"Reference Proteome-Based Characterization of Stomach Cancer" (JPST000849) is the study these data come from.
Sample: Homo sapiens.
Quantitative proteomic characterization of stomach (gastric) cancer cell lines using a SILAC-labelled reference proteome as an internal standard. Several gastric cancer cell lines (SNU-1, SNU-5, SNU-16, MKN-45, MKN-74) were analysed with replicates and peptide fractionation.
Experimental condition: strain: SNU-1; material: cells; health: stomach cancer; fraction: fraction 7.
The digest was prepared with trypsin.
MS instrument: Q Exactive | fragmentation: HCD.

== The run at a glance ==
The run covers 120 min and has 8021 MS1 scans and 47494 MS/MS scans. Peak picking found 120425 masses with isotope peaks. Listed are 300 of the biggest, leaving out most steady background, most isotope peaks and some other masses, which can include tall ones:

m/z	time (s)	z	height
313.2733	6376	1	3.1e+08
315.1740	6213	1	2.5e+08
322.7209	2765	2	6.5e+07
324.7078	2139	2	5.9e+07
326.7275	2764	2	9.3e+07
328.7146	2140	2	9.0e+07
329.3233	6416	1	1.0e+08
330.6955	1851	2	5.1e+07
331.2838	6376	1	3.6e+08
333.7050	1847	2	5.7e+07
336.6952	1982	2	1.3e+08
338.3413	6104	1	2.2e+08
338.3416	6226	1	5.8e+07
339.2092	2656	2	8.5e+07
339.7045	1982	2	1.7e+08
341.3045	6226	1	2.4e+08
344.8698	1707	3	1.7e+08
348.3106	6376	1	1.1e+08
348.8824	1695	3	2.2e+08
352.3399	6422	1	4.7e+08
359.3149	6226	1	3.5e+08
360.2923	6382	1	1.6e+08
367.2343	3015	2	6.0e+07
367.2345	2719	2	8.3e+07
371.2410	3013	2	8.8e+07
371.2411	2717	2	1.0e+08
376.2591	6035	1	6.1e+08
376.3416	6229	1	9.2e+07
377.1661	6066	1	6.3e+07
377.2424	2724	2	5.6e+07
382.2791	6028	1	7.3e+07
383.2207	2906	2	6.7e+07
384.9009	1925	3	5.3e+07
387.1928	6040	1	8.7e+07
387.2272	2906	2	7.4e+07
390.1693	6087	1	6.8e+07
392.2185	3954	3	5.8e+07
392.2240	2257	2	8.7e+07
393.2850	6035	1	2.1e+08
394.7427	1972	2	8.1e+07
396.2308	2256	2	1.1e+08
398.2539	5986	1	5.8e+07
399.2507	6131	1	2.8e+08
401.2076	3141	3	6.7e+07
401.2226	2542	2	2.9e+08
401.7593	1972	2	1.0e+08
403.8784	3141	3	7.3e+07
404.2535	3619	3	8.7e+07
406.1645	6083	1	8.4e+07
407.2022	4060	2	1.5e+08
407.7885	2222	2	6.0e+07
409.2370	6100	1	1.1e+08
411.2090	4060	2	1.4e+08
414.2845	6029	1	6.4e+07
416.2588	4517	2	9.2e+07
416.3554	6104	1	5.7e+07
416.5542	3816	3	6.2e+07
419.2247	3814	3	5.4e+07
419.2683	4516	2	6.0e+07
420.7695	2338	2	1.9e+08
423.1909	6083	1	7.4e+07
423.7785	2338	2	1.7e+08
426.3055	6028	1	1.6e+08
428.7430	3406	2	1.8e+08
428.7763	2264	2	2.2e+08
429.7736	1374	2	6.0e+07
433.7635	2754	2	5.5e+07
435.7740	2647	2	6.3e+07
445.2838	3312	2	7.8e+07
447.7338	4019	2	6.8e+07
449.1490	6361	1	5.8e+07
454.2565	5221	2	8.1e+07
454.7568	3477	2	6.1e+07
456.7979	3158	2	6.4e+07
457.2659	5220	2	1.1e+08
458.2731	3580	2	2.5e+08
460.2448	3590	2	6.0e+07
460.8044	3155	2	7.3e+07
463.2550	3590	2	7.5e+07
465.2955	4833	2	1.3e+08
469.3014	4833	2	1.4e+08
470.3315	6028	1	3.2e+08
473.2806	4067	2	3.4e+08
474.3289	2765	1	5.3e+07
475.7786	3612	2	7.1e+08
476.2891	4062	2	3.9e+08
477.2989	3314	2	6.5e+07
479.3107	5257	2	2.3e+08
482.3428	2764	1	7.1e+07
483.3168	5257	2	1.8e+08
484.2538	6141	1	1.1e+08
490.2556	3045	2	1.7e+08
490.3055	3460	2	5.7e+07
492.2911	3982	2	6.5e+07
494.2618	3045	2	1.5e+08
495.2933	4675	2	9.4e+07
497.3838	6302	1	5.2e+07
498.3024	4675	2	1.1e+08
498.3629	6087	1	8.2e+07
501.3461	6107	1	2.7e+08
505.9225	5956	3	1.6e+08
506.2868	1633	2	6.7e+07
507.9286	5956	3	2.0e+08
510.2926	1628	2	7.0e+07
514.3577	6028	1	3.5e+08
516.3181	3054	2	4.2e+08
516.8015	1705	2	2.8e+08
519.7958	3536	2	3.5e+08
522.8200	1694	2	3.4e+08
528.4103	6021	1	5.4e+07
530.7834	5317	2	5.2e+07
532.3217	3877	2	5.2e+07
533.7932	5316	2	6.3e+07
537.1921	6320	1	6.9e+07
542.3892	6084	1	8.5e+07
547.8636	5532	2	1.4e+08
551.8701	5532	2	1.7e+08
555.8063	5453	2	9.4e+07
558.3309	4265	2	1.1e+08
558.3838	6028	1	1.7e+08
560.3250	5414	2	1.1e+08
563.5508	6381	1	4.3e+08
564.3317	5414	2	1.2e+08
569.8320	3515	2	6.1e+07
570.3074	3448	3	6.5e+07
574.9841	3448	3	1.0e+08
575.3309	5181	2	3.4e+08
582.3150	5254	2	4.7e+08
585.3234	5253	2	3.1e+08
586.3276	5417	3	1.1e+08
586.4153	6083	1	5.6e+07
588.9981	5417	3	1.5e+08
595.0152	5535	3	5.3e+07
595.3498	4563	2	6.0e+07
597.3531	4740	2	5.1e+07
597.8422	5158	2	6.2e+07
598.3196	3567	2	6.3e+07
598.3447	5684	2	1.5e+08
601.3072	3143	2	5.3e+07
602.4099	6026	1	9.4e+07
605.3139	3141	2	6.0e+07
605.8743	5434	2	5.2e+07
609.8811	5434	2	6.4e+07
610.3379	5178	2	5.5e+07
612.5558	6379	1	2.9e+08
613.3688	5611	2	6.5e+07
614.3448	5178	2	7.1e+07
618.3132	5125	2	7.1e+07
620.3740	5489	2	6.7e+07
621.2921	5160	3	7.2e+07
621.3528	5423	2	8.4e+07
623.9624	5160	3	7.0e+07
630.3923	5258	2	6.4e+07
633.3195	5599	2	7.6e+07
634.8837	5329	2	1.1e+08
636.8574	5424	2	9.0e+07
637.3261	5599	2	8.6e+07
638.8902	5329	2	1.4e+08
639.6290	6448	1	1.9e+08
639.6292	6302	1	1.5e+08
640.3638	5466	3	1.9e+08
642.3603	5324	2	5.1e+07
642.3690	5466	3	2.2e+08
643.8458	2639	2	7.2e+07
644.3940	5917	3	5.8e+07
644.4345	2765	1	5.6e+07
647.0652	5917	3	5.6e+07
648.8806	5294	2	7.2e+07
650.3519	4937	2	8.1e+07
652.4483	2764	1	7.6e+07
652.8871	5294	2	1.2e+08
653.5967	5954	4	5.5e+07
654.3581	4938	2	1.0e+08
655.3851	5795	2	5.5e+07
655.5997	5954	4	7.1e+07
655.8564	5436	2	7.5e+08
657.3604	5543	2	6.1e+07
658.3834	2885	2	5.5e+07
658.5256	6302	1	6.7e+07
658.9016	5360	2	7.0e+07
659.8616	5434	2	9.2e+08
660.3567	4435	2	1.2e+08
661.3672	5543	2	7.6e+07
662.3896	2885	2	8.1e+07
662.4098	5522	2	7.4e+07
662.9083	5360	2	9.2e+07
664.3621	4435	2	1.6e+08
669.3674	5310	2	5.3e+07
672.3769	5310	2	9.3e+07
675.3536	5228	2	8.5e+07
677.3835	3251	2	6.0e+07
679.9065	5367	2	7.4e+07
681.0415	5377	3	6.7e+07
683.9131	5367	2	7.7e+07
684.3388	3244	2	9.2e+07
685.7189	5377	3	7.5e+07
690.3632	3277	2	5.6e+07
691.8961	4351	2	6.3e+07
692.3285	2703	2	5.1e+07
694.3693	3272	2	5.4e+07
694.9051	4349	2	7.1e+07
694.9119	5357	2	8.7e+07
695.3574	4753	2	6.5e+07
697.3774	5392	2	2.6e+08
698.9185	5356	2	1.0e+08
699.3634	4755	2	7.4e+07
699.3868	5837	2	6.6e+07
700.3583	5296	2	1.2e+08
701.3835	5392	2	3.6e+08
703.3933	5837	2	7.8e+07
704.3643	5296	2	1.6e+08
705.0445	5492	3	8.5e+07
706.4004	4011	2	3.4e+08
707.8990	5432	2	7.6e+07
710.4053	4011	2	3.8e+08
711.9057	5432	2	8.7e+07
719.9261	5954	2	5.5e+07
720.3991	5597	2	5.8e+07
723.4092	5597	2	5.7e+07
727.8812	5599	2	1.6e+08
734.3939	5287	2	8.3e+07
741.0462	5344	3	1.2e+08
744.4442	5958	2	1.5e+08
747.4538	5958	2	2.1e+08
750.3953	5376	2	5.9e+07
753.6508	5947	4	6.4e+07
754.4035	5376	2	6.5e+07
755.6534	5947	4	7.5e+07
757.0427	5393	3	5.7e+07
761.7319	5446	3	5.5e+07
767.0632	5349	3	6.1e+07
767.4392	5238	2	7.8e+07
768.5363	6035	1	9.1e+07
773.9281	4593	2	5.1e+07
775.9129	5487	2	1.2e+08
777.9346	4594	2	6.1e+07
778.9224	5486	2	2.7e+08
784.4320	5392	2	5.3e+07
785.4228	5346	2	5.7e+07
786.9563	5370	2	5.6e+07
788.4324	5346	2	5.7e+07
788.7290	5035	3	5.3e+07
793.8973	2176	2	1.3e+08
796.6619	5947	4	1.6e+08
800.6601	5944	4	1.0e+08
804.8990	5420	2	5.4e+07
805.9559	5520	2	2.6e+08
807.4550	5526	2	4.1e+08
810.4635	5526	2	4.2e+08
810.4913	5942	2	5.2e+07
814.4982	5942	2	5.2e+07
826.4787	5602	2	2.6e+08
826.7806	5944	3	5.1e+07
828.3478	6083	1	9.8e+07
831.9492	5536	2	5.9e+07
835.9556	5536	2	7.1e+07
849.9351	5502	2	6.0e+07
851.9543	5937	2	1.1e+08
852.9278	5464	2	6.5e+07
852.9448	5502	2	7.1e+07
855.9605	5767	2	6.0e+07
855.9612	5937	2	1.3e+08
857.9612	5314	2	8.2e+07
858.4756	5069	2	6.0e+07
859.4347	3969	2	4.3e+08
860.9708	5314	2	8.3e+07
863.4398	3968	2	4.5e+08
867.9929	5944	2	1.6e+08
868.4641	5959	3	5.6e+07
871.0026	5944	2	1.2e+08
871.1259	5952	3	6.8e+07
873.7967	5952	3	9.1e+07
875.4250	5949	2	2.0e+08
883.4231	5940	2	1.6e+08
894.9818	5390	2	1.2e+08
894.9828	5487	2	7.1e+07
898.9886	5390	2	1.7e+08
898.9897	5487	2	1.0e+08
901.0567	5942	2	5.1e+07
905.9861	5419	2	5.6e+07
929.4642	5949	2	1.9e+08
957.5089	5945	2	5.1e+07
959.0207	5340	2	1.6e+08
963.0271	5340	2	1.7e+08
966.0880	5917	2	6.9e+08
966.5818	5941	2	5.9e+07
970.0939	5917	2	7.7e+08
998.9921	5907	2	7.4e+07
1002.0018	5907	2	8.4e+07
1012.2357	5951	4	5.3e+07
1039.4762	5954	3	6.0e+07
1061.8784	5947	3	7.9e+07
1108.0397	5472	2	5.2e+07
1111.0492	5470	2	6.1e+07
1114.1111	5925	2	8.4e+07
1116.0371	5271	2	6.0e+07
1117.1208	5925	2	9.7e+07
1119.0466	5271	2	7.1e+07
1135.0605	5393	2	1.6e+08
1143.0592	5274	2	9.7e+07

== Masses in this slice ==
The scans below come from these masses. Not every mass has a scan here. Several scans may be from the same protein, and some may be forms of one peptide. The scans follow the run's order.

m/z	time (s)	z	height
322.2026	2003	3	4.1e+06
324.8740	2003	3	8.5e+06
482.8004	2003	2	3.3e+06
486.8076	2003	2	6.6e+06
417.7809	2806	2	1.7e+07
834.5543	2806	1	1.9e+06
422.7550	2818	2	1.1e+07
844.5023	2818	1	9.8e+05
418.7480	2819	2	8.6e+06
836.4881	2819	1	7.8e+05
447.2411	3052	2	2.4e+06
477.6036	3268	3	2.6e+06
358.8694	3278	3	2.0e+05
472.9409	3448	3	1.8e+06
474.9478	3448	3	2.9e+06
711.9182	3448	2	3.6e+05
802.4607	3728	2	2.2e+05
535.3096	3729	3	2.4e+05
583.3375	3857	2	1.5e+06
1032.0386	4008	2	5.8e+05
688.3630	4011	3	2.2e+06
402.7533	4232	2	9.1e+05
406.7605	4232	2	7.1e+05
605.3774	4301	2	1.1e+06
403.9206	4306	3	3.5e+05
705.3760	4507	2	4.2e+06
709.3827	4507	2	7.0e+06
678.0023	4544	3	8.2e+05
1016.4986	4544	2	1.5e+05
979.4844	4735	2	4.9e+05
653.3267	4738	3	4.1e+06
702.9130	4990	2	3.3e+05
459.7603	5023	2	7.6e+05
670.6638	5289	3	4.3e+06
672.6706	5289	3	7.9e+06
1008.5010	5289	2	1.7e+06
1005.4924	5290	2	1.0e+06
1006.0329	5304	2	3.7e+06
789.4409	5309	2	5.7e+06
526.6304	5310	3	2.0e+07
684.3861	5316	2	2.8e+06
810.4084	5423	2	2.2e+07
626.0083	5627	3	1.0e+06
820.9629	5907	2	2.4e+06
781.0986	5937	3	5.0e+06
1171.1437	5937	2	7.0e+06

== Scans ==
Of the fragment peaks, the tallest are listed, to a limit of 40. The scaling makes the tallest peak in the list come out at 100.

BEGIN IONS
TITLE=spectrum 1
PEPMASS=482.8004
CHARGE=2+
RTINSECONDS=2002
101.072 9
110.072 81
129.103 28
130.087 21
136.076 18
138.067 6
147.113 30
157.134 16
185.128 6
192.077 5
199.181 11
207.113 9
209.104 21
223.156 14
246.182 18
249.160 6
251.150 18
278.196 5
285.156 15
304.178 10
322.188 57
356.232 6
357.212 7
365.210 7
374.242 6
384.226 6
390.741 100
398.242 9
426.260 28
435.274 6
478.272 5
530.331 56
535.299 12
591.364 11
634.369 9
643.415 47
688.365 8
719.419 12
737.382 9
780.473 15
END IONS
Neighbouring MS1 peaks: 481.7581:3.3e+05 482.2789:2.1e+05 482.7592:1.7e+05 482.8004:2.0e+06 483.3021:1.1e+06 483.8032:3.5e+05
Peptide: LAHLGVQVK
Match probability: 0.99
Also possible: none found
Fragment matches:
immonium Q: 101.07
immonium H: 110.07
y(1)-H2O: 129.10
y(1)-NH3: 130.09
y(1): 147.11
a(2): 157.13
b(2): 185.13
AH internal: 209.10
HL-CO internal: 223.16
y(2): 246.18
HL internal: 251.15
GVQ internal: 285.16
b(3)-H2O: 304.18
b(3): 322.19
y(3)-H2O: 356.23
y(3)-NH3: 357.21
y(3): 374.24
GVQV internal: 384.23
y(7)++: 390.74
LGVQ internal: 398.24
y(8)++: 426.26
b(4): 435.27
y(5): 530.33
b(6): 591.36
y(6): 643.42
b(7): 719.42
y(7): 780.47

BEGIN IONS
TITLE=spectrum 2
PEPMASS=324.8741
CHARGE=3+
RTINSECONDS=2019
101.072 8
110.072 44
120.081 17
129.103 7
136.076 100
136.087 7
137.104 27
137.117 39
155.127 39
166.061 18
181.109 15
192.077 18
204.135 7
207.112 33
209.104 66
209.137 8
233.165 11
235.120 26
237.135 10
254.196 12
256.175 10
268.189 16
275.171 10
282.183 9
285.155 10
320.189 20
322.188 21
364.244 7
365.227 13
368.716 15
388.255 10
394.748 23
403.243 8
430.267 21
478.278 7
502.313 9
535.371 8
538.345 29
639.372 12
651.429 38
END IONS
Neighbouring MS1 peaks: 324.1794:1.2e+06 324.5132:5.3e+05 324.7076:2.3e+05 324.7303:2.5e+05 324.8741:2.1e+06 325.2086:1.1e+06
Compared with scan 1, this peptide measures about 8.01 Da heavier. The peaks in common include scan 1's b(3). Moved by the same mass, divided by the ion's charge: that scan's y(1) to 155.13, y(2) to 254.20, y(5) to 538.35, y(6) to 651.43, y(7)++ to 394.75.
Peptide: LAHLGVQVK[Label:13C(6)15N(2)]
Match probability: 0.99
Also possible: none found
Fragment matches:
immonium Q: 101.07
immonium H: 110.07
y(1)-H2O: 137.12
y(1): 155.13
b(4)-H2O++: 209.14
y(2): 254.20
GVQ internal: 285.16
b(3): 322.19
y(3)-H2O: 364.24
y(3)-NH3: 365.23
y(7)++: 394.75
y(8)++: 430.27
y(5): 538.35
y(6): 651.43

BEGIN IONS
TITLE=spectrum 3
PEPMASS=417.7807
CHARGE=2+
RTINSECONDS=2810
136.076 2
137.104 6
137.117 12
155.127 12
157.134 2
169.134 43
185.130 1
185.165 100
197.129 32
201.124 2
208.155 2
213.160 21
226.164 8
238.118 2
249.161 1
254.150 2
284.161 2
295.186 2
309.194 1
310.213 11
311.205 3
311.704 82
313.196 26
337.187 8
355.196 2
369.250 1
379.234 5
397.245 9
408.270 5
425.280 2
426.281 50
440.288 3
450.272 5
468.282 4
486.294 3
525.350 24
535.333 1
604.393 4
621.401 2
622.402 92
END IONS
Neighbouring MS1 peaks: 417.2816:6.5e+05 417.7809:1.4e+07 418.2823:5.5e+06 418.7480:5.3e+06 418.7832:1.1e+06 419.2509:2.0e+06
Peptide: LVPVLSAK[Label:13C(6)15N(2)]
Match probability: 0.99
Also possible: none found
Fragment matches:
y(1)-H2O: 137.12
y(1): 155.13
VP-CO internal: 169.13
a(2): 185.17
VP internal: 197.13
LS internal: 201.12
y(2)-H2O: 208.16
b(2): 213.16
y(2): 226.16
y(3)-H2O: 295.19
b(3): 310.21
y(6)++: 311.70
y(3): 313.20
PVLS internal: 397.25
y(4)-H2O: 408.27
y(4): 426.28
PVLSA internal: 468.28
y(5): 525.35
y(6)-H2O: 604.39
y(6): 622.40

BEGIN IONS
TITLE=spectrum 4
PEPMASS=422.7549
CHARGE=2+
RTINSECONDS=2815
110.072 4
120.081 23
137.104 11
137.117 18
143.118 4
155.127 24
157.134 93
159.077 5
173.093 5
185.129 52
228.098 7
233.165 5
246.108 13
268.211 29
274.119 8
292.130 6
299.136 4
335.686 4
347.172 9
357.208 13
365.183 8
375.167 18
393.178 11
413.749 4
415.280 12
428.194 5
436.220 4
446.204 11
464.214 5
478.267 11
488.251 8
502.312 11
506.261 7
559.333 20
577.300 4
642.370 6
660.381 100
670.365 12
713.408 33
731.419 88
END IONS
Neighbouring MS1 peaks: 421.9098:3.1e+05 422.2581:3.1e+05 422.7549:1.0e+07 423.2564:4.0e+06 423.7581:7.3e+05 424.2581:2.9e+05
Peptide: IATGSFLK[Label:13C(6)15N(2)]
Match probability: 0.99
Also possible: none found
Fragment matches:
immonium F: 120.08
y(1)-H2O: 137.12
y(1): 155.13
a(2): 157.13
TG internal: 159.08
AT internal: 173.09
b(2): 185.13
TGS-H2O internal: 228.10
TGS internal: 246.11
y(2): 268.21
GSF-H2O internal: 274.12
GSF internal: 292.13
y(7)-H2O++: 357.21
TGSF internal: 393.18
parent-H2O++: 413.75
y(3): 415.28
y(4): 502.31
y(5): 559.33
b(6): 577.30
y(6)-H2O: 642.37
y(6): 660.38
y(7)-H2O: 713.41
y(7): 731.42

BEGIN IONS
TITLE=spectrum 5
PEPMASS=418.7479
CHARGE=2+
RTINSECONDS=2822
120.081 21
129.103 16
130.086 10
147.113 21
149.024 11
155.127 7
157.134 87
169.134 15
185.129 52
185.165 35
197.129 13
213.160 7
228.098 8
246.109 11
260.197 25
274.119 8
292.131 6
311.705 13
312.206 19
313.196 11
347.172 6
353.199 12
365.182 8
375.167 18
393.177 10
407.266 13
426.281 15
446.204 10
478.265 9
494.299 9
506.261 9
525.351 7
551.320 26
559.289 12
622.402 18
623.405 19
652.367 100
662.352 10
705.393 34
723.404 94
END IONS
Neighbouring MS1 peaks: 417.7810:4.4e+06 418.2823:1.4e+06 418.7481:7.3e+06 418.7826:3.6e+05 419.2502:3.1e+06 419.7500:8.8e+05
Against scan 4, this peptide measures about 8.01 Da lighter. Recurring here: scan 4's b(2). Moved by the same mass: scan 4's y(1) to 147.11, y(2) to 260.20, y(3) to 407.27, y(4) to 494.30, y(5) to 551.32.
Peptide: IATGSFLK
Match probability: 0.99
Also possible: none found
Fragment matches:
immonium F: 120.08
y(1)-H2O: 129.10
y(1)-NH3: 130.09
y(1): 147.11
a(2): 157.13
b(2): 185.13
TGS-H2O internal: 228.10
TGS internal: 246.11
y(2): 260.20
GSF-H2O internal: 274.12
GSF internal: 292.13
y(7)-H2O++: 353.20
TGSF internal: 393.18
y(3): 407.27
y(4): 494.30
y(5): 551.32
b(6)-H2O: 559.29
y(6): 652.37
y(7)-H2O: 705.39
y(7): 723.40

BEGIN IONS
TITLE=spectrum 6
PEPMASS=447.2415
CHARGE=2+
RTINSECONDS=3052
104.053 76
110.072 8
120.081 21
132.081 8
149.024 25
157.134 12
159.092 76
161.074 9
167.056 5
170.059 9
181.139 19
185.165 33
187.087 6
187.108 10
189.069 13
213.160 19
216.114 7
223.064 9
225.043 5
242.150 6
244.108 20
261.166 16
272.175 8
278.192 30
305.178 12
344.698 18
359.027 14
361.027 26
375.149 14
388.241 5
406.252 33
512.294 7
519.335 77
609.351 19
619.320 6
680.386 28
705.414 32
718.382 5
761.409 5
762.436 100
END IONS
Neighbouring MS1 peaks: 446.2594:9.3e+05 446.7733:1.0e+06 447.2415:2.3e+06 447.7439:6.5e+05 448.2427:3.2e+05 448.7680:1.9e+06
Peptide: MGWIQPR[Label:13C(6)]
Match probability: 0.99
Also possible: none found
Fragment matches:
immonium M: 104.05
immonium W: 159.09
a(2): 161.07
y(1): 181.14
b(2): 189.07
GW-CO internal: 216.11
IQ internal: 242.15
GW internal: 244.11
y(2)-NH3: 261.17
y(2): 278.19
y(5)-NH3++: 344.70
b(3): 375.15
y(3)-H2O: 388.24
y(3): 406.25
y(4): 519.34
y(5): 705.41
y(6): 762.44

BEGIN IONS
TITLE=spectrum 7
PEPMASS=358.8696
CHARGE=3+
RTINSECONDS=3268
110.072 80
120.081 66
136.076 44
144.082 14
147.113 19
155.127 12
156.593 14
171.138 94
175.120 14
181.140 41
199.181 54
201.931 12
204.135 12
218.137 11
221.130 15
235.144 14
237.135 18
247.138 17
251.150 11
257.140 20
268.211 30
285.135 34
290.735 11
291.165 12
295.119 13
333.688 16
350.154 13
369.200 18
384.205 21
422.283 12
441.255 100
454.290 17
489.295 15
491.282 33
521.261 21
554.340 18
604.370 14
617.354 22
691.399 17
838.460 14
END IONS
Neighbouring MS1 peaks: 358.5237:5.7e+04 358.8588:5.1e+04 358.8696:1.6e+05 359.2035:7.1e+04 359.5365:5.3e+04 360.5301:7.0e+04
Peptide: VHFHLPYR[Label:13C(6)]
Match probability: 0.98
Also possible: none found
Fragment matches:
immonium H: 110.07
immonium F: 120.08
immonium Y: 136.08
y(1): 181.14
y(3)++: 221.13
b(2): 237.14
HL internal: 251.15
HF-CO internal: 257.14
HF internal: 285.14
b(3): 384.21
y(3): 441.26
b(4): 521.26
y(4): 554.34
y(5): 691.40
y(6): 838.46

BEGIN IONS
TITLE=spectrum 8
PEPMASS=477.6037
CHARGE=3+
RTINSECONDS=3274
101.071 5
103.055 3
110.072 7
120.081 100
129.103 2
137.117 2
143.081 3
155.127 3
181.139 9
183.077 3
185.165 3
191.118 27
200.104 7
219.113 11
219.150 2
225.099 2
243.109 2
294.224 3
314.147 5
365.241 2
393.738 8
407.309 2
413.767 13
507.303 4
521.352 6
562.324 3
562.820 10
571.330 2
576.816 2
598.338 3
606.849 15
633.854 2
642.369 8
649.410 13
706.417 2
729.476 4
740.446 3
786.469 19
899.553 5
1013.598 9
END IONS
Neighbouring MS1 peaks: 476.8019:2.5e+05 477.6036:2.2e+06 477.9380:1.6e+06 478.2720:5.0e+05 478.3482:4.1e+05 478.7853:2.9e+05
Peptide: FAAQNLHQNLIR[Label:13C(6)]
Match probability: 0.99
Also possible: none found
Fragment matches:
immonium Q: 101.07
immonium H: 110.07
immonium F: 120.08
AA internal: 143.08
y(1): 181.14
a(2): 191.12
AQ internal: 200.10
b(2): 219.11
QN internal: 243.11
y(2): 294.22
AQN internal: 314.15
y(6)++: 393.74
y(3): 407.31
y(8)++: 507.30
y(4): 521.35
y(9)-NH3++: 562.82
y(9)++: 571.33
y(10)-NH3++: 598.34
y(10)++: 606.85
y(11)-NH3++: 633.85
y(11)++: 642.37
y(5): 649.41
y(6): 786.47
y(7): 899.55
y(8): 1013.60

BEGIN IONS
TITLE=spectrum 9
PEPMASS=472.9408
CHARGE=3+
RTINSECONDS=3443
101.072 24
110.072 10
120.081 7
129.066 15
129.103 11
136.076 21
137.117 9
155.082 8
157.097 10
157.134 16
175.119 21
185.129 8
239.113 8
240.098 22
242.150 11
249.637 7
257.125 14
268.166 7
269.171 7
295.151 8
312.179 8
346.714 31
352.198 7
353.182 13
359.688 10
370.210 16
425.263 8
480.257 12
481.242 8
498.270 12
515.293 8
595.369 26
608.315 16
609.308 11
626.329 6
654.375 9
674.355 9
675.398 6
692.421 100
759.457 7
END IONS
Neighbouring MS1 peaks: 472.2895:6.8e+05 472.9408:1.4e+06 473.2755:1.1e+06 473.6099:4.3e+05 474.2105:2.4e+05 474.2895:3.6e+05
Peptide: QQLQQVPGLLHR
Match probability: 0.99
Also possible: none found
Fragment matches:
a(1): 101.07
immonium H: 110.07
PG internal: 155.08
y(1): 175.12
b(2)-H2O: 239.11
b(2)-NH3: 240.10
QL internal: 242.15
b(2): 257.13
PGL internal: 268.17
y(2)-NH3: 295.15
y(2): 312.18
y(6)++: 346.71
b(3)-H2O: 352.20
b(3)-NH3: 353.18
b(3): 370.21
y(3): 425.26
b(4)-H2O: 480.26
b(4)-NH3: 481.24
b(4): 498.27
y(5): 595.37
b(5)-H2O: 608.32
b(5)-NH3: 609.31
b(5): 626.33
y(6)-NH3: 675.40
y(6): 692.42

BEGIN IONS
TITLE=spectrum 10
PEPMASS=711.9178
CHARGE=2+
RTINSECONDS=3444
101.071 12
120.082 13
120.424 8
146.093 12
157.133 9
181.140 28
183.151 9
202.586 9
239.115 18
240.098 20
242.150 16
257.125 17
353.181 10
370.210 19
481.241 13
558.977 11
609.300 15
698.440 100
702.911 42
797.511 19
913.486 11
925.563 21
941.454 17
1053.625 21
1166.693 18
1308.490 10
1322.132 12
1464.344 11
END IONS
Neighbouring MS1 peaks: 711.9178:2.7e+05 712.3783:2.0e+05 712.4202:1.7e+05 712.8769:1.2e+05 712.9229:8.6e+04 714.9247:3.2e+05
Against scan 9, the neutral mass is about 6.02 Da heavier. Shared peaks include that scan's b(2) and b(3). Shifted by that mass: that scan's y(1) to 181.14, y(6) to 698.44.
Peptide: QQLQQVPGLLHR[Label:13C(6)]
Match probability: 0.99
Also possible: none found
Fragment matches:
a(1): 101.07
y(1): 181.14
b(2)-H2O: 239.12
b(2)-NH3: 240.10
QL internal: 242.15
b(2): 257.13
b(3)-NH3: 353.18
b(3): 370.21
b(4)-NH3: 481.24
b(5)-NH3: 609.30
y(6): 698.44
parent-H2O++: 702.91
y(7): 797.51
y(8): 925.56
y(9): 1053.63
y(10): 1166.69

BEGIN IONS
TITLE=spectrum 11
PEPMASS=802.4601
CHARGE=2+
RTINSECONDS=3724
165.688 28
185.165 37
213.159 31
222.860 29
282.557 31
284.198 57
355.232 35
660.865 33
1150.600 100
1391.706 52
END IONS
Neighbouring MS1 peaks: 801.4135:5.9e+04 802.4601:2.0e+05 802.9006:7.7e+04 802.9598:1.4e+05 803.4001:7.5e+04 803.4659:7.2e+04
Peptide: VIAAVSHELITSTTR[Label:13C(6)]
Match probability: 0.85
Also possible: another sequence or form, probability 0.15
Fragment matches:
a(2): 185.17
b(2): 213.16
b(3): 284.20
b(4): 355.23
y(12)++: 660.87
y(10): 1150.60

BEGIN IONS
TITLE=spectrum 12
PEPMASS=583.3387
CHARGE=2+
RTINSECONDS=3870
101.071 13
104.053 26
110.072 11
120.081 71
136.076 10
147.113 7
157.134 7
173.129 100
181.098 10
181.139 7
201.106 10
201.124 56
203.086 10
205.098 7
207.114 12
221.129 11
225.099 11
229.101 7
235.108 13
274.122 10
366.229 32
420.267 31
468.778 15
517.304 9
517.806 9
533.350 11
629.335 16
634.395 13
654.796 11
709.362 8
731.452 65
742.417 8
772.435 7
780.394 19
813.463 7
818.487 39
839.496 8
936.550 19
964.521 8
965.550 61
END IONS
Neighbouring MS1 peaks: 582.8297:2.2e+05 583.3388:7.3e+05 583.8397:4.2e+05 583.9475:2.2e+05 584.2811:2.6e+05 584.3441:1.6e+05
Peptide: TVFSPTLPAAR[Label:13C(6)]
Match probability: 0.99
Also possible: none found
Fragment matches:
immonium F: 120.08
a(2): 173.13
y(1): 181.14
b(2): 201.12
FS-CO internal: 207.11
FS internal: 235.11
y(7)++: 366.23
y(4): 420.27
y(5): 533.35
y(6): 634.40
y(7): 731.45
y(8): 818.49
y(9): 965.55

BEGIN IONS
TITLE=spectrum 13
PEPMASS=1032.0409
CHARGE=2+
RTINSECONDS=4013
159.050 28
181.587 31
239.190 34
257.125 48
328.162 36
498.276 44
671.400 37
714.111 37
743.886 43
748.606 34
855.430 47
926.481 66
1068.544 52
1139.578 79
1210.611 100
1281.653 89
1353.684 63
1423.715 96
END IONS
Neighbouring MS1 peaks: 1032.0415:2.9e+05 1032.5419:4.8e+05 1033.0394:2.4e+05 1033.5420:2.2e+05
Peptide: LAQQQAAAAAAAAAAASQQGSAK[Label:13C(6)15N(2)]
Match probability: 0.90
Also possible: none found
Fragment matches:
y(5): 498.28
y(9): 855.43
y(10): 926.48
y(12): 1068.54
y(13): 1139.58
y(14): 1210.61
y(15): 1281.65
y(17): 1423.72

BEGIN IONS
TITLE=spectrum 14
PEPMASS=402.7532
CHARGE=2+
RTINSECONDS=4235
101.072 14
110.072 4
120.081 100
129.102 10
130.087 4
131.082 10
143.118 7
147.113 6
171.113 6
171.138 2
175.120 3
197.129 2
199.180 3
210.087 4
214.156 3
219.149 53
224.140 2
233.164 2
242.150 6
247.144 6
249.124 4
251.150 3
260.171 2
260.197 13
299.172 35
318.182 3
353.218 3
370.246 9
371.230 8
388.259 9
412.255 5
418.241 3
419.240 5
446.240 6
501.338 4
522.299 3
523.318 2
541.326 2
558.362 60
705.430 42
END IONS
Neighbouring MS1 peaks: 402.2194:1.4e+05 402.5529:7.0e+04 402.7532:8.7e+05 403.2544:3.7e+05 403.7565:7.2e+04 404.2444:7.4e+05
Peptide: VFGIQLK
Match probability: 0.99
Also possible: none found
Fragment matches:
immonium Q: 101.07
immonium F: 120.08
y(1)-H2O: 129.10
y(1)-NH3: 130.09
GI-CO internal: 143.12
y(1): 147.11
GI internal: 171.11
IQ-CO internal: 214.16
a(2): 219.15
IQ internal: 242.15
b(2): 247.14
y(2): 260.20
GIQ internal: 299.17
FGI internal: 318.18
y(6)++: 353.22
y(3)-H2O: 370.25
y(3)-NH3: 371.23
y(3): 388.26
GIQL internal: 412.26
FGIQ internal: 446.24
y(4): 501.34
y(5): 558.36
y(6): 705.43

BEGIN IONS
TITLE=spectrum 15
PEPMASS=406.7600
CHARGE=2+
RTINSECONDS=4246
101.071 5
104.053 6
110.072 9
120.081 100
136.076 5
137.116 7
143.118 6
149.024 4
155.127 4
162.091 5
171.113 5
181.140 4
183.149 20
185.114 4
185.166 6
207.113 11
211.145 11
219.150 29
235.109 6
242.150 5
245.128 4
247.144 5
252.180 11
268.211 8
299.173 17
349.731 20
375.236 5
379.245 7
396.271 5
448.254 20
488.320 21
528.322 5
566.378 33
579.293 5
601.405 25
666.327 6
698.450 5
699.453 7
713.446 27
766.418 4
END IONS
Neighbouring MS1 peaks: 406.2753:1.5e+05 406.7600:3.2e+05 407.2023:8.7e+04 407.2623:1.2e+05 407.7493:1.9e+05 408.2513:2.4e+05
Relative to scan 14, the neutral mass is about 8.01 Da heavier. The peaks in common include scan 14's b(2). Moved by the same mass: that scan's y(1) to 155.13, y(2) to 268.21, y(3) to 396.27, y(5) to 566.38, y(6) to 713.45.
Peptide: VFGIQLK[Label:13C(6)15N(2)]
Match probability: 0.99
Also possible: none found
Fragment matches:
immonium Q: 101.07
immonium F: 120.08
y(1)-H2O: 137.12
GI-CO internal: 143.12
y(1): 155.13
GI internal: 171.11
a(2): 219.15
IQ internal: 242.15
b(2): 247.14
y(2): 268.21
GIQ internal: 299.17
y(3)-NH3: 379.25
y(3): 396.27
y(5): 566.38
y(6): 713.45

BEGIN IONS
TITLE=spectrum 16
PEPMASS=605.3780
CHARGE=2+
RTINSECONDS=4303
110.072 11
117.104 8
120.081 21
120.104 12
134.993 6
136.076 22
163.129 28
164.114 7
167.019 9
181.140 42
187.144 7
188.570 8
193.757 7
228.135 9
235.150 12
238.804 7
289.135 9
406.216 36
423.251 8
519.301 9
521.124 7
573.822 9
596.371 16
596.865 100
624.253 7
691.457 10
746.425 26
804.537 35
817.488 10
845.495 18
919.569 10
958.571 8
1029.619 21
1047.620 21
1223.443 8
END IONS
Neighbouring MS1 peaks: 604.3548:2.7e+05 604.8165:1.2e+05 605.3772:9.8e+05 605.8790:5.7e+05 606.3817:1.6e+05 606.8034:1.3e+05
Peptide: R[Label:13C(6)]QDLLNVLAR[Label:13C(6)]
Match probability: 0.99
Also possible: none found
Fragment matches:
y(1)-H2O: 163.13
y(1)-NH3: 164.11
y(1): 181.14
LN internal: 228.14
y(2)-NH3: 235.15
b(3): 406.22
b(7)++: 423.25
b(4): 519.30
parent-H2O++: 596.37
parent-NH3++: 596.87
y(6): 691.46
b(6): 746.43
y(7): 804.54
b(7): 845.50
y(8): 919.57
b(8): 958.57
b(9): 1029.62
y(9): 1047.62

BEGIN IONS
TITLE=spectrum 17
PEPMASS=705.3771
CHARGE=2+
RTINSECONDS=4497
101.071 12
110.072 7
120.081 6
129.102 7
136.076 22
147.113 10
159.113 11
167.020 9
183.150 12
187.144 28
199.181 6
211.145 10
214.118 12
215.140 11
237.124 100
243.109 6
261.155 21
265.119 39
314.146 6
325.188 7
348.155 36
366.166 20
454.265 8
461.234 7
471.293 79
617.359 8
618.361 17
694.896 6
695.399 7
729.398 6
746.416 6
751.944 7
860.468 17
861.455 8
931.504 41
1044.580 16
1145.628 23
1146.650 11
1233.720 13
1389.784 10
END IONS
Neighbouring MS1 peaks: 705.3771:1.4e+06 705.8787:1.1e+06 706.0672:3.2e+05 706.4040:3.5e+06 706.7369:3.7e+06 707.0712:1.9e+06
Peptide: TYTIANQFPLNK
Match probability: 0.99
Also possible: none found
Fragment matches:
immonium Q: 101.07
immonium F: 120.08
y(1)-H2O: 129.10
immonium Y: 136.08
y(1): 147.11
PL-CO internal: 183.15
TI-CO internal: 187.14
PL internal: 211.15
TI internal: 215.14
a(2): 237.12
NQ internal: 243.11
y(2): 261.16
b(2): 265.12
ANQ internal: 314.15
PLN internal: 325.19
b(3)-H2O: 348.16
b(3): 366.17
y(4)-NH3: 454.27
y(4): 471.29
y(5): 618.36
y(6)-NH3: 729.40
y(6): 746.42
y(7): 860.47
y(8): 931.50
y(9): 1044.58
y(10): 1145.63

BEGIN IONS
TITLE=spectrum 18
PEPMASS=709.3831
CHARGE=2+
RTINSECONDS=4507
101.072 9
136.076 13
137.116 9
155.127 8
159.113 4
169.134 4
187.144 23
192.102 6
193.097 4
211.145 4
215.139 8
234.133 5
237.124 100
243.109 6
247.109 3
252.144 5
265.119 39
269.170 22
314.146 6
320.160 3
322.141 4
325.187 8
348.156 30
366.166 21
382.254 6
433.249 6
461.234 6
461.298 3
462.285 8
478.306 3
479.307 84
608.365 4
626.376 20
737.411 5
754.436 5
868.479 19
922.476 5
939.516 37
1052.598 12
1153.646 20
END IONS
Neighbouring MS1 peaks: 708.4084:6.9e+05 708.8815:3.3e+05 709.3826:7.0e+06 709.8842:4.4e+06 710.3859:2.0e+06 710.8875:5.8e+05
Compared with scan 17, the neutral mass is about 8.01 Da heavier. Shared peaks include that scan's b(2) and b(3). Shifted by that mass: scan 17's y(1) to 155.13, y(2) to 269.17, y(4) to 479.31, y(5) to 626.38, y(6) to 754.44.
Peptide: TYTIANQFPLNK[Label:13C(6)15N(2)]
Match probability: 0.99
Also possible: none found
Fragment matches:
immonium Q: 101.07
immonium Y: 136.08
y(1)-H2O: 137.12
y(1): 155.13
TI-CO internal: 187.14
PL internal: 211.15
TI internal: 215.14
a(2): 237.12
NQ internal: 243.11
b(2)-H2O: 247.11
y(2)-NH3: 252.14
b(2): 265.12
y(2): 269.17
ANQ internal: 314.15
PLN internal: 325.19
b(3)-H2O: 348.16
b(3): 366.17
y(3): 382.25
y(4)-H2O: 461.30
y(4)-NH3: 462.29
y(4): 479.31
y(5): 626.38
y(6)-NH3: 737.41
y(6): 754.44
y(7): 868.48
y(8): 939.52
y(9): 1052.60
y(10): 1153.65

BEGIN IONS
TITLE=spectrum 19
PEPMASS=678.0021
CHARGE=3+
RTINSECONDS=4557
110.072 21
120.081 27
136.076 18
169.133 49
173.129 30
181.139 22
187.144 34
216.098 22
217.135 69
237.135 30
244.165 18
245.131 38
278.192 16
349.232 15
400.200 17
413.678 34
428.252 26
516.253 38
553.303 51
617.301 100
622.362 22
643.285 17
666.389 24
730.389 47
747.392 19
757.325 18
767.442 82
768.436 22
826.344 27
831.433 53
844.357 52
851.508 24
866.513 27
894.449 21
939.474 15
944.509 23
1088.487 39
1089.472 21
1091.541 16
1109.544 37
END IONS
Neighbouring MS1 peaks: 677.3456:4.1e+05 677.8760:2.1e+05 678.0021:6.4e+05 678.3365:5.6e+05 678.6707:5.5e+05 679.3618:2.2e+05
Peptide: VHYENNSPFLTITSM[Oxidation]TR[Label:13C(6)]
Match probability: 0.99
Also possible: none found
Fragment matches:
immonium H: 110.07
immonium F: 120.08
immonium Y: 136.08
y(1): 181.14
PF-CO internal: 217.14
b(2): 237.14
PF internal: 245.13
b(3): 400.20
b(7)-H2O++: 413.68
y(4): 516.25
y(5)-CH4SO: 553.30
y(5): 617.30
b(5): 643.29
y(6)-CH4SO: 666.39
y(6): 730.39
b(6): 757.33
b(7)-H2O: 826.34
y(7): 831.43
b(7): 844.36
y(8): 944.51
b(9): 1088.49

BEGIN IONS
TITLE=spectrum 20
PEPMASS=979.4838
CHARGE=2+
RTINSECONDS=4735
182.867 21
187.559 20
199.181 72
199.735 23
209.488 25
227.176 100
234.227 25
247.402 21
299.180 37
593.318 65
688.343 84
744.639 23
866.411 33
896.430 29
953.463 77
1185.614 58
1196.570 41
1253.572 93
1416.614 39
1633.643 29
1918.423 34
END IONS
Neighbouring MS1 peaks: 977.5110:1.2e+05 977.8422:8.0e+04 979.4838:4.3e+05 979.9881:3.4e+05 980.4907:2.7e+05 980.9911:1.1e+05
Peptide: IIVDTYGGWGAHGGGAFSGK[Label:13C(6)15N(2)]
Match probability: 0.90
Also possible: none found
Fragment matches:
a(2): 199.18
b(2): 227.18
y(3): 299.18
y(8): 688.34
y(18)++: 866.41
y(10): 896.43
y(11): 953.46
y(13): 1196.57
y(14): 1253.57

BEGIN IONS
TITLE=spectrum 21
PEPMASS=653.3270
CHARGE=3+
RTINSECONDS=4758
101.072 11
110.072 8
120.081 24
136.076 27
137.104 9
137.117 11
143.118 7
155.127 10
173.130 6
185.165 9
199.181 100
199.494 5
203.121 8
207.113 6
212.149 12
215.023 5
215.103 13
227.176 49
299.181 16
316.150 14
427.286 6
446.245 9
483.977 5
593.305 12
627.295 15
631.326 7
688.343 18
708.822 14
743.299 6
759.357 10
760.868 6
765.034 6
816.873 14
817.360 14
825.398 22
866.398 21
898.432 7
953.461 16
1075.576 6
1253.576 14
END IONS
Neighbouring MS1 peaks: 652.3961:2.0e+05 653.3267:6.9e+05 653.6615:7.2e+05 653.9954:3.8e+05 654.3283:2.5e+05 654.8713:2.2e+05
The same neutral mass as scan 20, at another charge and at about the same time. Recurring here: scan 20's b(2), y(3), y(8), y(11), y(14) and y(18)++.
Peptide: IIVDTYGGWGAHGGGAFSGK[Label:13C(6)15N(2)]
Match probability: 0.99
Also possible: none found
Fragment matches:
immonium H: 110.07
immonium F: 120.08
immonium Y: 136.08
y(1)-H2O: 137.12
y(1): 155.13
a(2): 199.18
y(2): 212.15
VD internal: 215.10
b(2): 227.18
y(3): 299.18
VDT internal: 316.15
y(4): 446.25
y(14)++: 627.30
y(7): 631.33
y(8): 688.34
y(15)++: 708.82
y(16)++: 759.36
y(17)++: 816.87
y(9): 825.40
y(18)++: 866.40
y(11): 953.46
y(14): 1253.58

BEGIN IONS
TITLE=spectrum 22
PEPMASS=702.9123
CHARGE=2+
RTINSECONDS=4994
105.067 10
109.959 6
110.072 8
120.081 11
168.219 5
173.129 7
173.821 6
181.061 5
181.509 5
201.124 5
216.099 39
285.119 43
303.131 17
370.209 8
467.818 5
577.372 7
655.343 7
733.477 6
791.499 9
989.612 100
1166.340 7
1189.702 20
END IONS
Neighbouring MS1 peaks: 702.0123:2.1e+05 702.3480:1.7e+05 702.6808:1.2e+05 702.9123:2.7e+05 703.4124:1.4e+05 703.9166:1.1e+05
Peptide: SQSLPTTLLSPVR[Label:13C(6)]
Match probability: 0.90
Also possible: none found
Fragment matches:
SL-CO internal: 173.13
SL internal: 201.12
b(2): 216.10
b(3)-H2O: 285.12
b(3): 303.13
y(5): 577.37
y(7): 791.50
y(9): 989.61
y(11): 1189.70

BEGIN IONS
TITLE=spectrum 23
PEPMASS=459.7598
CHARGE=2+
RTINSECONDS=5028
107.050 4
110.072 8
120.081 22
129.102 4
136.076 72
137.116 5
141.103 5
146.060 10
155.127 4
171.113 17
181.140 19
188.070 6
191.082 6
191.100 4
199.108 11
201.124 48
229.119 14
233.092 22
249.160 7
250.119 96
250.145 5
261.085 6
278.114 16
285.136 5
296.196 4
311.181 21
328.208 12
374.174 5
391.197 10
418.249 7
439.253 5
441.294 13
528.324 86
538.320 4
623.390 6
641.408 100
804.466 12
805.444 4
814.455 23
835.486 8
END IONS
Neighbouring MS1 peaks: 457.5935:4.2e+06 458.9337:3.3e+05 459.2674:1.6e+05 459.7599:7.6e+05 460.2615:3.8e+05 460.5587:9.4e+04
Peptide: NYLSIFR[Label:13C(6)]
Match probability: 0.99
Also possible: none found
Fragment matches:
immonium F: 120.08
immonium Y: 136.08
y(1): 181.14
LS internal: 201.12
a(2): 250.12
b(2)-NH3: 261.09
b(2): 278.11
y(2)-NH3: 311.18
y(2): 328.21
b(3)-NH3: 374.17
b(3): 391.20
y(3): 441.29
y(4): 528.32
y(5): 641.41
y(6): 804.47

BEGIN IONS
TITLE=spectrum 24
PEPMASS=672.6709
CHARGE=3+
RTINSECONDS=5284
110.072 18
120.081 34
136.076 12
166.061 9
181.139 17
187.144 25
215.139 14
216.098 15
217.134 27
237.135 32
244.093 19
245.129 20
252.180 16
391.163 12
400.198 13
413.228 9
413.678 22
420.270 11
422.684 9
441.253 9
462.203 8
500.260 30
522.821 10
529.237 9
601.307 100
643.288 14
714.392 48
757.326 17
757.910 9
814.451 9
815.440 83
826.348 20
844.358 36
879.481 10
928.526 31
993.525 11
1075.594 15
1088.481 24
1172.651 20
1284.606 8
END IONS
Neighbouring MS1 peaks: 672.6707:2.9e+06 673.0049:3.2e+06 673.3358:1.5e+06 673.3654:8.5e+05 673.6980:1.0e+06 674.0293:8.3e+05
Compared with scan 19, the neutral mass is about 15.99 Da lighter. Shared peaks include that scan's b(2), b(3), b(5), b(6), b(7), b(9) and y(1). Moved by the same mass: scan 19's y(4) to 500.26, y(5) to 601.31, y(6) to 714.39, y(7) to 815.44, y(8) to 928.53.
Peptide: VHYENNSPFLTITSMTR[Label:13C(6)]
Match probability: 0.99
Also possible: none found
Fragment matches:
immonium H: 110.07
immonium F: 120.08
immonium Y: 136.08
y(1): 181.14
LT-CO internal: 187.14
LT internal: 215.14
EN-CO internal: 216.10
PF-CO internal: 217.13
b(2): 237.14
EN internal: 244.09
PF internal: 245.13
b(3): 400.20
y(3): 413.23
b(7)-H2O++: 413.68
b(7)++: 422.68
b(8)-H2O++: 462.20
y(4): 500.26
b(4): 529.24
y(5): 601.31
b(5): 643.29
y(6): 714.39
b(6): 757.33
y(7): 815.44
b(7)-H2O: 826.35
b(7): 844.36
y(8): 928.53
y(9): 1075.59
b(9): 1088.48
y(10): 1172.65
b(11)-H2O: 1284.61

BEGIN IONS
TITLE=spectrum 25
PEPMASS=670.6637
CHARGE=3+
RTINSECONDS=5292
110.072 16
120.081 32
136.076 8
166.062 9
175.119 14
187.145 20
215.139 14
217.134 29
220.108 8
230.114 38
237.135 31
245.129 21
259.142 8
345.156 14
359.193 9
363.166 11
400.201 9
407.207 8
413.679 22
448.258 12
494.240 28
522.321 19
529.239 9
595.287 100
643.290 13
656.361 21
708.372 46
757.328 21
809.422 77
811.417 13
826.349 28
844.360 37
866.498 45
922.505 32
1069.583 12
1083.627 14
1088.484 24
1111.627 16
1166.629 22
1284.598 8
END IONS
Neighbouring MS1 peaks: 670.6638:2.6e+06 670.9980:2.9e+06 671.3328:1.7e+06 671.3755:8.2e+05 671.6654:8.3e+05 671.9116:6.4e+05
Against scan 24, this peptide measures about 6.02 Da lighter. Recurring here: that scan's b(2), b(3), b(4), b(5), b(6), b(7) and b(9). Moved by the same mass: that scan's y(1) to 175.12, y(3) to 407.21, y(4) to 494.24, y(5) to 595.29, y(6) to 708.37.
Peptide: VHYENNSPFLTITSMTR
Match probability: 0.99
Also possible: none found
Fragment matches:
immonium H: 110.07
immonium F: 120.08
immonium Y: 136.08
y(1): 175.12
LT-CO internal: 187.15
LT internal: 215.14
PF-CO internal: 217.13
b(2): 237.14
PF internal: 245.13
y(2)-NH3: 259.14
b(3): 400.20
y(3): 407.21
b(7)-H2O++: 413.68
y(4): 494.24
b(4): 529.24
y(5): 595.29
b(5): 643.29
y(6): 708.37
b(6): 757.33
y(7): 809.42
b(7)-H2O: 826.35
b(7): 844.36
y(8): 922.51
y(9): 1069.58
b(9): 1088.48
y(10): 1166.63
b(11)-H2O: 1284.60

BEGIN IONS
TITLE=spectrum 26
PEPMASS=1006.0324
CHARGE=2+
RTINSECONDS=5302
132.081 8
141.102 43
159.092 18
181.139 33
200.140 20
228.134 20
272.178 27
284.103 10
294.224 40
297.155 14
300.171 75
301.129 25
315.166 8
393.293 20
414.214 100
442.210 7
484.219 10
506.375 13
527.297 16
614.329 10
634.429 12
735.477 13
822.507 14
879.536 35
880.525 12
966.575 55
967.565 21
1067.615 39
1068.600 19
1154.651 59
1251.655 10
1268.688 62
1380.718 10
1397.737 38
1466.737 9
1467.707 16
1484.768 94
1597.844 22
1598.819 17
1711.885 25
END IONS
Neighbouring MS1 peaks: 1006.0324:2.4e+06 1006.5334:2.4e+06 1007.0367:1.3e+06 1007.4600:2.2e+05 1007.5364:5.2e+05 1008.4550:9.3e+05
Peptide: IWNLSENSTSGSTQLVLR[Label:13C(6)]
Match probability: 0.99
Also possible: none found
Fragment matches:
immonium W: 159.09
y(1): 181.14
NL-CO internal: 200.14
NL internal: 228.13
a(2): 272.18
y(2): 294.22
NLS-H2O internal: 297.16
b(2): 300.17
WN internal: 301.13
NLS internal: 315.17
y(3): 393.29
b(3): 414.21
y(4): 506.38
b(4): 527.30
b(5): 614.33
y(5): 634.43
y(6): 735.48
y(7): 822.51
y(8): 879.54
y(9): 966.58
y(10): 1067.62
y(11): 1154.65
y(12)-NH3: 1251.66
y(12): 1268.69
y(13)-NH3: 1380.72
y(13): 1397.74
y(14)-H2O: 1466.74
y(14): 1484.77
y(15): 1597.84
y(16): 1711.89

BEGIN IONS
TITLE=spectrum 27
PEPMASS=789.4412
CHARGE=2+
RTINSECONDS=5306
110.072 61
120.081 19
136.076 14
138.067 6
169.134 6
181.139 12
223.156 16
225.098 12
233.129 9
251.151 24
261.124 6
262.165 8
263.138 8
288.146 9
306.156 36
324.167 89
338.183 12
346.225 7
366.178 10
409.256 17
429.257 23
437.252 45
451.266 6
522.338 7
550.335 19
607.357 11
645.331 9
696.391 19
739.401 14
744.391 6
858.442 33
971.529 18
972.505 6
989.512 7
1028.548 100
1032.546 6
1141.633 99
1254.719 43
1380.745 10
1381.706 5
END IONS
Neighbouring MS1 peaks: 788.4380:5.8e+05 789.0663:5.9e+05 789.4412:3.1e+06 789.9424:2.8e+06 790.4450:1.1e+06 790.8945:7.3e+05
Peptide: VSHLLGINVTDFTR[Label:13C(6)]
Match probability: 0.99
Also possible: none found
Fragment matches:
immonium H: 110.07
immonium F: 120.08
y(1): 181.14
HL-CO internal: 223.16
SH internal: 225.10
HL internal: 251.15
b(3)-H2O: 306.16
b(3): 324.17
SHL internal: 338.18
a(4): 409.26
y(3): 429.26
b(4): 437.25
SHLL internal: 451.27
a(5): 522.34
b(5): 550.34
b(6): 607.36
y(5): 645.33
y(12)++: 696.39
y(7): 858.44
y(8): 971.53
y(9): 1028.55
y(10): 1141.63
y(11): 1254.72

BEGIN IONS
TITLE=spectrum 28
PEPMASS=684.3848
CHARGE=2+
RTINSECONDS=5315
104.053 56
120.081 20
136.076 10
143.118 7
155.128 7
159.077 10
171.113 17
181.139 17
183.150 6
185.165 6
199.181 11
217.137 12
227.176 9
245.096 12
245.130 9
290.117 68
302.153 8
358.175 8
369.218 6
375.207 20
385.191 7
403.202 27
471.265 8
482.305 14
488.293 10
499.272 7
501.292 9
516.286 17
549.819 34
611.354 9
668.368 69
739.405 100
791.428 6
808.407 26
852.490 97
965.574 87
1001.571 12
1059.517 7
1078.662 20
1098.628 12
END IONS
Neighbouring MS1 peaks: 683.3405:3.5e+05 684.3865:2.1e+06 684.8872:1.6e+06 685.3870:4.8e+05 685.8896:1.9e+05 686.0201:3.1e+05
Peptide: TGMILLAGEITSR[Label:13C(6)]
Match probability: 0.99
Also possible: none found
Fragment matches:
immonium M: 104.05
b(2): 159.08
y(1): 181.14
IL-CO internal: 199.18
MI-CO internal: 217.14
IL internal: 227.18
MI internal: 245.13
b(3): 290.12
GMI internal: 302.15
y(3): 369.22
a(4): 375.21
b(4)-H2O: 385.19
b(4): 403.20
y(4): 482.31
a(5): 488.29
b(5): 516.29
y(6): 668.37
y(7): 739.41
y(8): 852.49
y(9): 965.57
y(10): 1078.66

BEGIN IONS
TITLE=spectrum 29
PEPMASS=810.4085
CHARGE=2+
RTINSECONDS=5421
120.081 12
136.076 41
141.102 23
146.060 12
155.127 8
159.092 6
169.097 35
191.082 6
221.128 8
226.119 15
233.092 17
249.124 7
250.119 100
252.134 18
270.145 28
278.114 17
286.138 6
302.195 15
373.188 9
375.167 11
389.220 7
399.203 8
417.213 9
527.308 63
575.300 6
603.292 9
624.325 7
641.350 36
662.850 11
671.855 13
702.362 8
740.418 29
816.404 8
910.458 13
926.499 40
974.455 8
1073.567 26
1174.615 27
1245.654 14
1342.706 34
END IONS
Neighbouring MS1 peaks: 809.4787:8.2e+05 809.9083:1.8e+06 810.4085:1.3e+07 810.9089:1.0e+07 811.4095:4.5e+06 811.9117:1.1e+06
Peptide: NYPATFWVNPQFK[Label:13C(6)15N(2)]
Match probability: 0.99
Also possible: none found
Fragment matches:
immonium F: 120.08
immonium Y: 136.08
PA-CO internal: 141.10
y(1): 155.13
immonium W: 159.09
PA internal: 169.10
TF-CO internal: 221.13
PQ internal: 226.12
TF internal: 249.12
a(2): 250.12
PAT-H2O internal: 252.13
PAT internal: 270.15
b(2): 278.11
y(2): 302.20
PQF internal: 373.19
b(3): 375.17
PATF internal: 417.21
y(4): 527.31
PATFW internal: 603.29
y(5)-NH3: 624.33
y(5): 641.35
y(11)-H2O++: 662.85
y(11)++: 671.86
PATFWV internal: 702.36
y(6): 740.42
y(7): 926.50
y(8): 1073.57
y(9): 1174.62
y(10): 1245.65
y(11): 1342.71

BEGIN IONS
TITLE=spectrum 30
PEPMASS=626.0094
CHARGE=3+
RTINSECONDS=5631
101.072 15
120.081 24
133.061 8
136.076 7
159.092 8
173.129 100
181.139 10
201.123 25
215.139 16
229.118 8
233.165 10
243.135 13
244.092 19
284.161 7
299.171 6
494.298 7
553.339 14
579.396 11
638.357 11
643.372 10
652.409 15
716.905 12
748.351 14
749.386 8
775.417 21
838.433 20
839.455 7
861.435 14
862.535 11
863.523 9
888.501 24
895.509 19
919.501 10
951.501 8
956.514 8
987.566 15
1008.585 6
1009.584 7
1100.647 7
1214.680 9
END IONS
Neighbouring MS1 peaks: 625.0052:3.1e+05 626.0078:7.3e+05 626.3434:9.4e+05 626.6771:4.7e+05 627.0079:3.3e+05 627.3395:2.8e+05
Peptide: SIDQFANLVLHQTVER[Label:13C(6)]
Match probability: 0.90
Also possible: none found
Fragment matches:
immonium Q: 101.07
immonium F: 120.08
a(2): 173.13
y(1): 181.14
b(2): 201.12
ID internal: 229.12
DQ internal: 244.09
ANL internal: 299.17
y(5): 638.36
y(11)++: 643.37
y(12)++: 716.91
y(6): 775.42
y(7): 888.50
y(8): 987.57
y(9): 1100.65

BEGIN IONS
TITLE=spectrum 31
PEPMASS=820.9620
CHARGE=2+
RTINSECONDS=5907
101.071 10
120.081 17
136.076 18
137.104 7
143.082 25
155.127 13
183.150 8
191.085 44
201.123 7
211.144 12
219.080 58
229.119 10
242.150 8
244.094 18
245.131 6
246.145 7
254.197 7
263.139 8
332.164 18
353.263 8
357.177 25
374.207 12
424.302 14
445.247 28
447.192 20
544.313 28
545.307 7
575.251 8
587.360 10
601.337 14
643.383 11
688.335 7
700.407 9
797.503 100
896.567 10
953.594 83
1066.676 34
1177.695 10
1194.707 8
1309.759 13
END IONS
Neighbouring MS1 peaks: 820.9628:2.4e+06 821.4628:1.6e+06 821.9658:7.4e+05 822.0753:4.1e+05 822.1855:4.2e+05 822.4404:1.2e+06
Peptide: SMLDQLGVPLYAVVK[Label:13C(6)15N(2)]
Match probability: 0.99
Also possible: none found
Fragment matches:
immonium Q: 101.07
immonium Y: 136.08
y(1): 155.13
PL-CO internal: 183.15
a(2): 191.09
LD-CO internal: 201.12
PL internal: 211.14
b(2): 219.08
LD internal: 229.12
QL internal: 242.15
DQ internal: 244.09
ML internal: 245.13
y(2): 254.20
b(3): 332.16
y(3): 353.26
LDQ internal: 357.18
PLY internal: 374.21
y(4): 424.30
PLYA internal: 445.25
b(4): 447.19
PLYAV internal: 544.31
b(5): 575.25
y(5): 587.36
PLYAVV internal: 643.38
b(6): 688.34
y(7): 797.50
y(8): 896.57
y(9): 953.59
y(10): 1066.68
y(11)-NH3: 1177.70
y(12): 1309.76

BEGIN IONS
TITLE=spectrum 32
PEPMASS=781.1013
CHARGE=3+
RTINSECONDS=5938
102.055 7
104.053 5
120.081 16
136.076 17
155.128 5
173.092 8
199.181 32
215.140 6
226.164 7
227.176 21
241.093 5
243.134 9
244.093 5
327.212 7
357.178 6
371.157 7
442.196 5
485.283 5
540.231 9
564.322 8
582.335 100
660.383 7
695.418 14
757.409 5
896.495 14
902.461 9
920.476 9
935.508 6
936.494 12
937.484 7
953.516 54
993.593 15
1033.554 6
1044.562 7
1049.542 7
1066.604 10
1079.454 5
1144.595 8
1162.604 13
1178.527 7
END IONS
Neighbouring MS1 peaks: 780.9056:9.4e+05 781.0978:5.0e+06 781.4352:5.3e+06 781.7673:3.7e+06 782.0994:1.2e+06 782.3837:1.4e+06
Peptide: ILTSVDQYLELIGNSLPGTTAK[Label:13C(6)15N(2)]
Match probability: 0.90
Also possible: none found
Fragment matches:
immonium E: 102.06
immonium Y: 136.08
y(1): 155.13
TA internal: 173.09
a(2): 199.18
LT internal: 215.14
y(2): 226.16
b(2): 227.18
LE internal: 243.13
DQ internal: 244.09
y(3): 327.21
PGTT internal: 357.18
y(5): 485.28
y(6)-H2O: 564.32
y(6): 582.34
y(7): 695.42
b(7): 757.41
y(9): 896.50
b(8)-H2O: 902.46
b(8): 920.48
y(10)-H2O: 935.51
y(10)-NH3: 936.49
y(10): 953.52
b(9): 1033.55
y(20)-NH3++: 1049.54
y(11): 1066.60
b(10)-H2O: 1144.60
b(10): 1162.60

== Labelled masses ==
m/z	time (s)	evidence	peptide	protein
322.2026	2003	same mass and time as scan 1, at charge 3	LAHLGVQVK	RPN1
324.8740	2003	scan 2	LAHLGVQVK[Label:13C(6)15N(2)]	RPN1
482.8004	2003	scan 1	LAHLGVQVK	RPN1
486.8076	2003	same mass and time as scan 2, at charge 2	LAHLGVQVK[Label:13C(6)15N(2)]	RPN1
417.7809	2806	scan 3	LVPVLSAK[Label:13C(6)15N(2)]	TALDO1
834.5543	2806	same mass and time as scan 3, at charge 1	LVPVLSAK[Label:13C(6)15N(2)]	TALDO1
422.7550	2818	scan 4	IATGSFLK[Label:13C(6)15N(2)]	PAICS
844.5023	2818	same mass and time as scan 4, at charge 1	IATGSFLK[Label:13C(6)15N(2)]	PAICS
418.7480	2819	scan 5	IATGSFLK	PAICS
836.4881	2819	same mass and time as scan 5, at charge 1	IATGSFLK	PAICS
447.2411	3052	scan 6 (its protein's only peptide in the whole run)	MGWIQPR[Label:13C(6)]	BOP1 (rests on one peptide)
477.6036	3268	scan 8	FAAQNLHQNLIR[Label:13C(6)]	ILKAP
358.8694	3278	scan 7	VHFHLPYR[Label:13C(6)]	ZC3HAV1 (or a close relative)
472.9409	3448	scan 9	QQLQQVPGLLHR	TTLL12
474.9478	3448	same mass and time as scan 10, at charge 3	QQLQQVPGLLHR[Label:13C(6)]	TTLL12
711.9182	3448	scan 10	QQLQQVPGLLHR[Label:13C(6)]	TTLL12
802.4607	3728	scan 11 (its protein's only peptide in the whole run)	VIAAVSHELITSTTR[Label:13C(6)]	HTT (rests on one peptide)
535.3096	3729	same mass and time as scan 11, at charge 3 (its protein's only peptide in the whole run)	VIAAVSHELITSTTR[Label:13C(6)]	HTT (rests on one peptide)
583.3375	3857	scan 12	TVFSPTLPAAR[Label:13C(6)]	ZC3HAV1
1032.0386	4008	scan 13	LAQQQAAAAAAAAAAASQQGSAK[Label:13C(6)15N(2)]	TBL1XR1
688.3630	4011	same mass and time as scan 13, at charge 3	LAQQQAAAAAAAAAAASQQGSAK[Label:13C(6)15N(2)]	TBL1XR1
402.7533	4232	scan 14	VFGIQLK	MAGED2
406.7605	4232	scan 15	VFGIQLK[Label:13C(6)15N(2)]	MAGED2
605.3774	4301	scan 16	R[Label:13C(6)]QDLLNVLAR[Label:13C(6)]	CCDC47
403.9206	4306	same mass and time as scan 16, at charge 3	R[Label:13C(6)]QDLLNVLAR[Label:13C(6)]	CCDC47
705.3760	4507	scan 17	TYTIANQFPLNK	FARSB
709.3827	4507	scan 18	TYTIANQFPLNK[Label:13C(6)15N(2)]	FARSB
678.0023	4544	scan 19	VHYENNSPFLTITSM[Oxidation]TR[Label:13C(6)]	RPN1
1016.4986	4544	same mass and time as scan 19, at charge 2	VHYENNSPFLTITSM[Oxidation]TR[Label:13C(6)]	RPN1
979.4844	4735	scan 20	IIVDTYGGWGAHGGGAFSGK[Label:13C(6)15N(2)]	MAT2A (or a close relative)
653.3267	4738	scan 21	IIVDTYGGWGAHGGGAFSGK[Label:13C(6)15N(2)]	MAT2A (or a close relative)
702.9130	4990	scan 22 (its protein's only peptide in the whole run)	SQSLPTTLLSPVR[Label:13C(6)]	ITPRID2 (rests on one peptide)
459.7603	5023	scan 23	NYLSIFR[Label:13C(6)]	CAPN1
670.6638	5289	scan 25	VHYENNSPFLTITSMTR	RPN1
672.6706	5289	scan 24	VHYENNSPFLTITSMTR[Label:13C(6)]	RPN1
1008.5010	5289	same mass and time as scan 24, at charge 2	VHYENNSPFLTITSMTR[Label:13C(6)]	RPN1
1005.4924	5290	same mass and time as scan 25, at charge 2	VHYENNSPFLTITSMTR	RPN1
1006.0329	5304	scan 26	IWNLSENSTSGSTQLVLR[Label:13C(6)]	TBL1XR1
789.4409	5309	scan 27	VSHLLGINVTDFTR[Label:13C(6)]	MYH9
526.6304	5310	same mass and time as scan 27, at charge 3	VSHLLGINVTDFTR[Label:13C(6)]	MYH9
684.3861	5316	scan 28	TGMILLAGEITSR[Label:13C(6)]	MAT2A
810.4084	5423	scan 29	NYPATFWVNPQFK[Label:13C(6)15N(2)]	CAPN1
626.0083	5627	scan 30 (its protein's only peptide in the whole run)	SIDQFANLVLHQTVER[Label:13C(6)]	LSM1 (rests on one peptide)
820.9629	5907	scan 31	SMLDQLGVPLYAVVK[Label:13C(6)15N(2)]	PRXL2A
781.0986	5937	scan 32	ILTSVDQYLELIGNSLPGTTAK[Label:13C(6)15N(2)]	NIBAN2
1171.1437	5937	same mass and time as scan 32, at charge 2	ILTSVDQYLELIGNSLPGTTAK[Label:13C(6)15N(2)]	NIBAN2

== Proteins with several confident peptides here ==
- Scans 1, 2, 19, 24 and 25: 2 peptides of Dolichyl-diphosphooligosaccharide--protein glycosyltransferase subunit 1 (RPN1, P04843). These scans cover residues 81-89 and 216-232 of its 607 residues.
- Scans 7 and 12: 2 peptides of Zinc finger CCCH-type antiviral protein 1 (ZC3HAV1, Q7Z2W4). These scans cover residues 375-385 and 530-537 of its 902 residues. 1 of the peptides could also come from a close relative.
- Scans 13 and 26: 2 peptides of F-box-like/WD repeat-containing protein TBL1XR1 (TBL1XR1, Q9BZK7). These scans cover residues 103-125 and 195-212 of its 514 residues.
- Scans 20, 21 and 28: 2 peptides of S-adenosylmethionine synthase isoform type-2 (MAT2A, P31153). These scans cover residues 62-74 and 266-285 of its 395 residues. 1 of the peptides could also come from a close relative.
- Scans 23 and 29: 2 peptides of Calpain-1 catalytic subunit (CAPN1, P07384). These scans cover residues 386-398 and 619-625 of its 714 residues.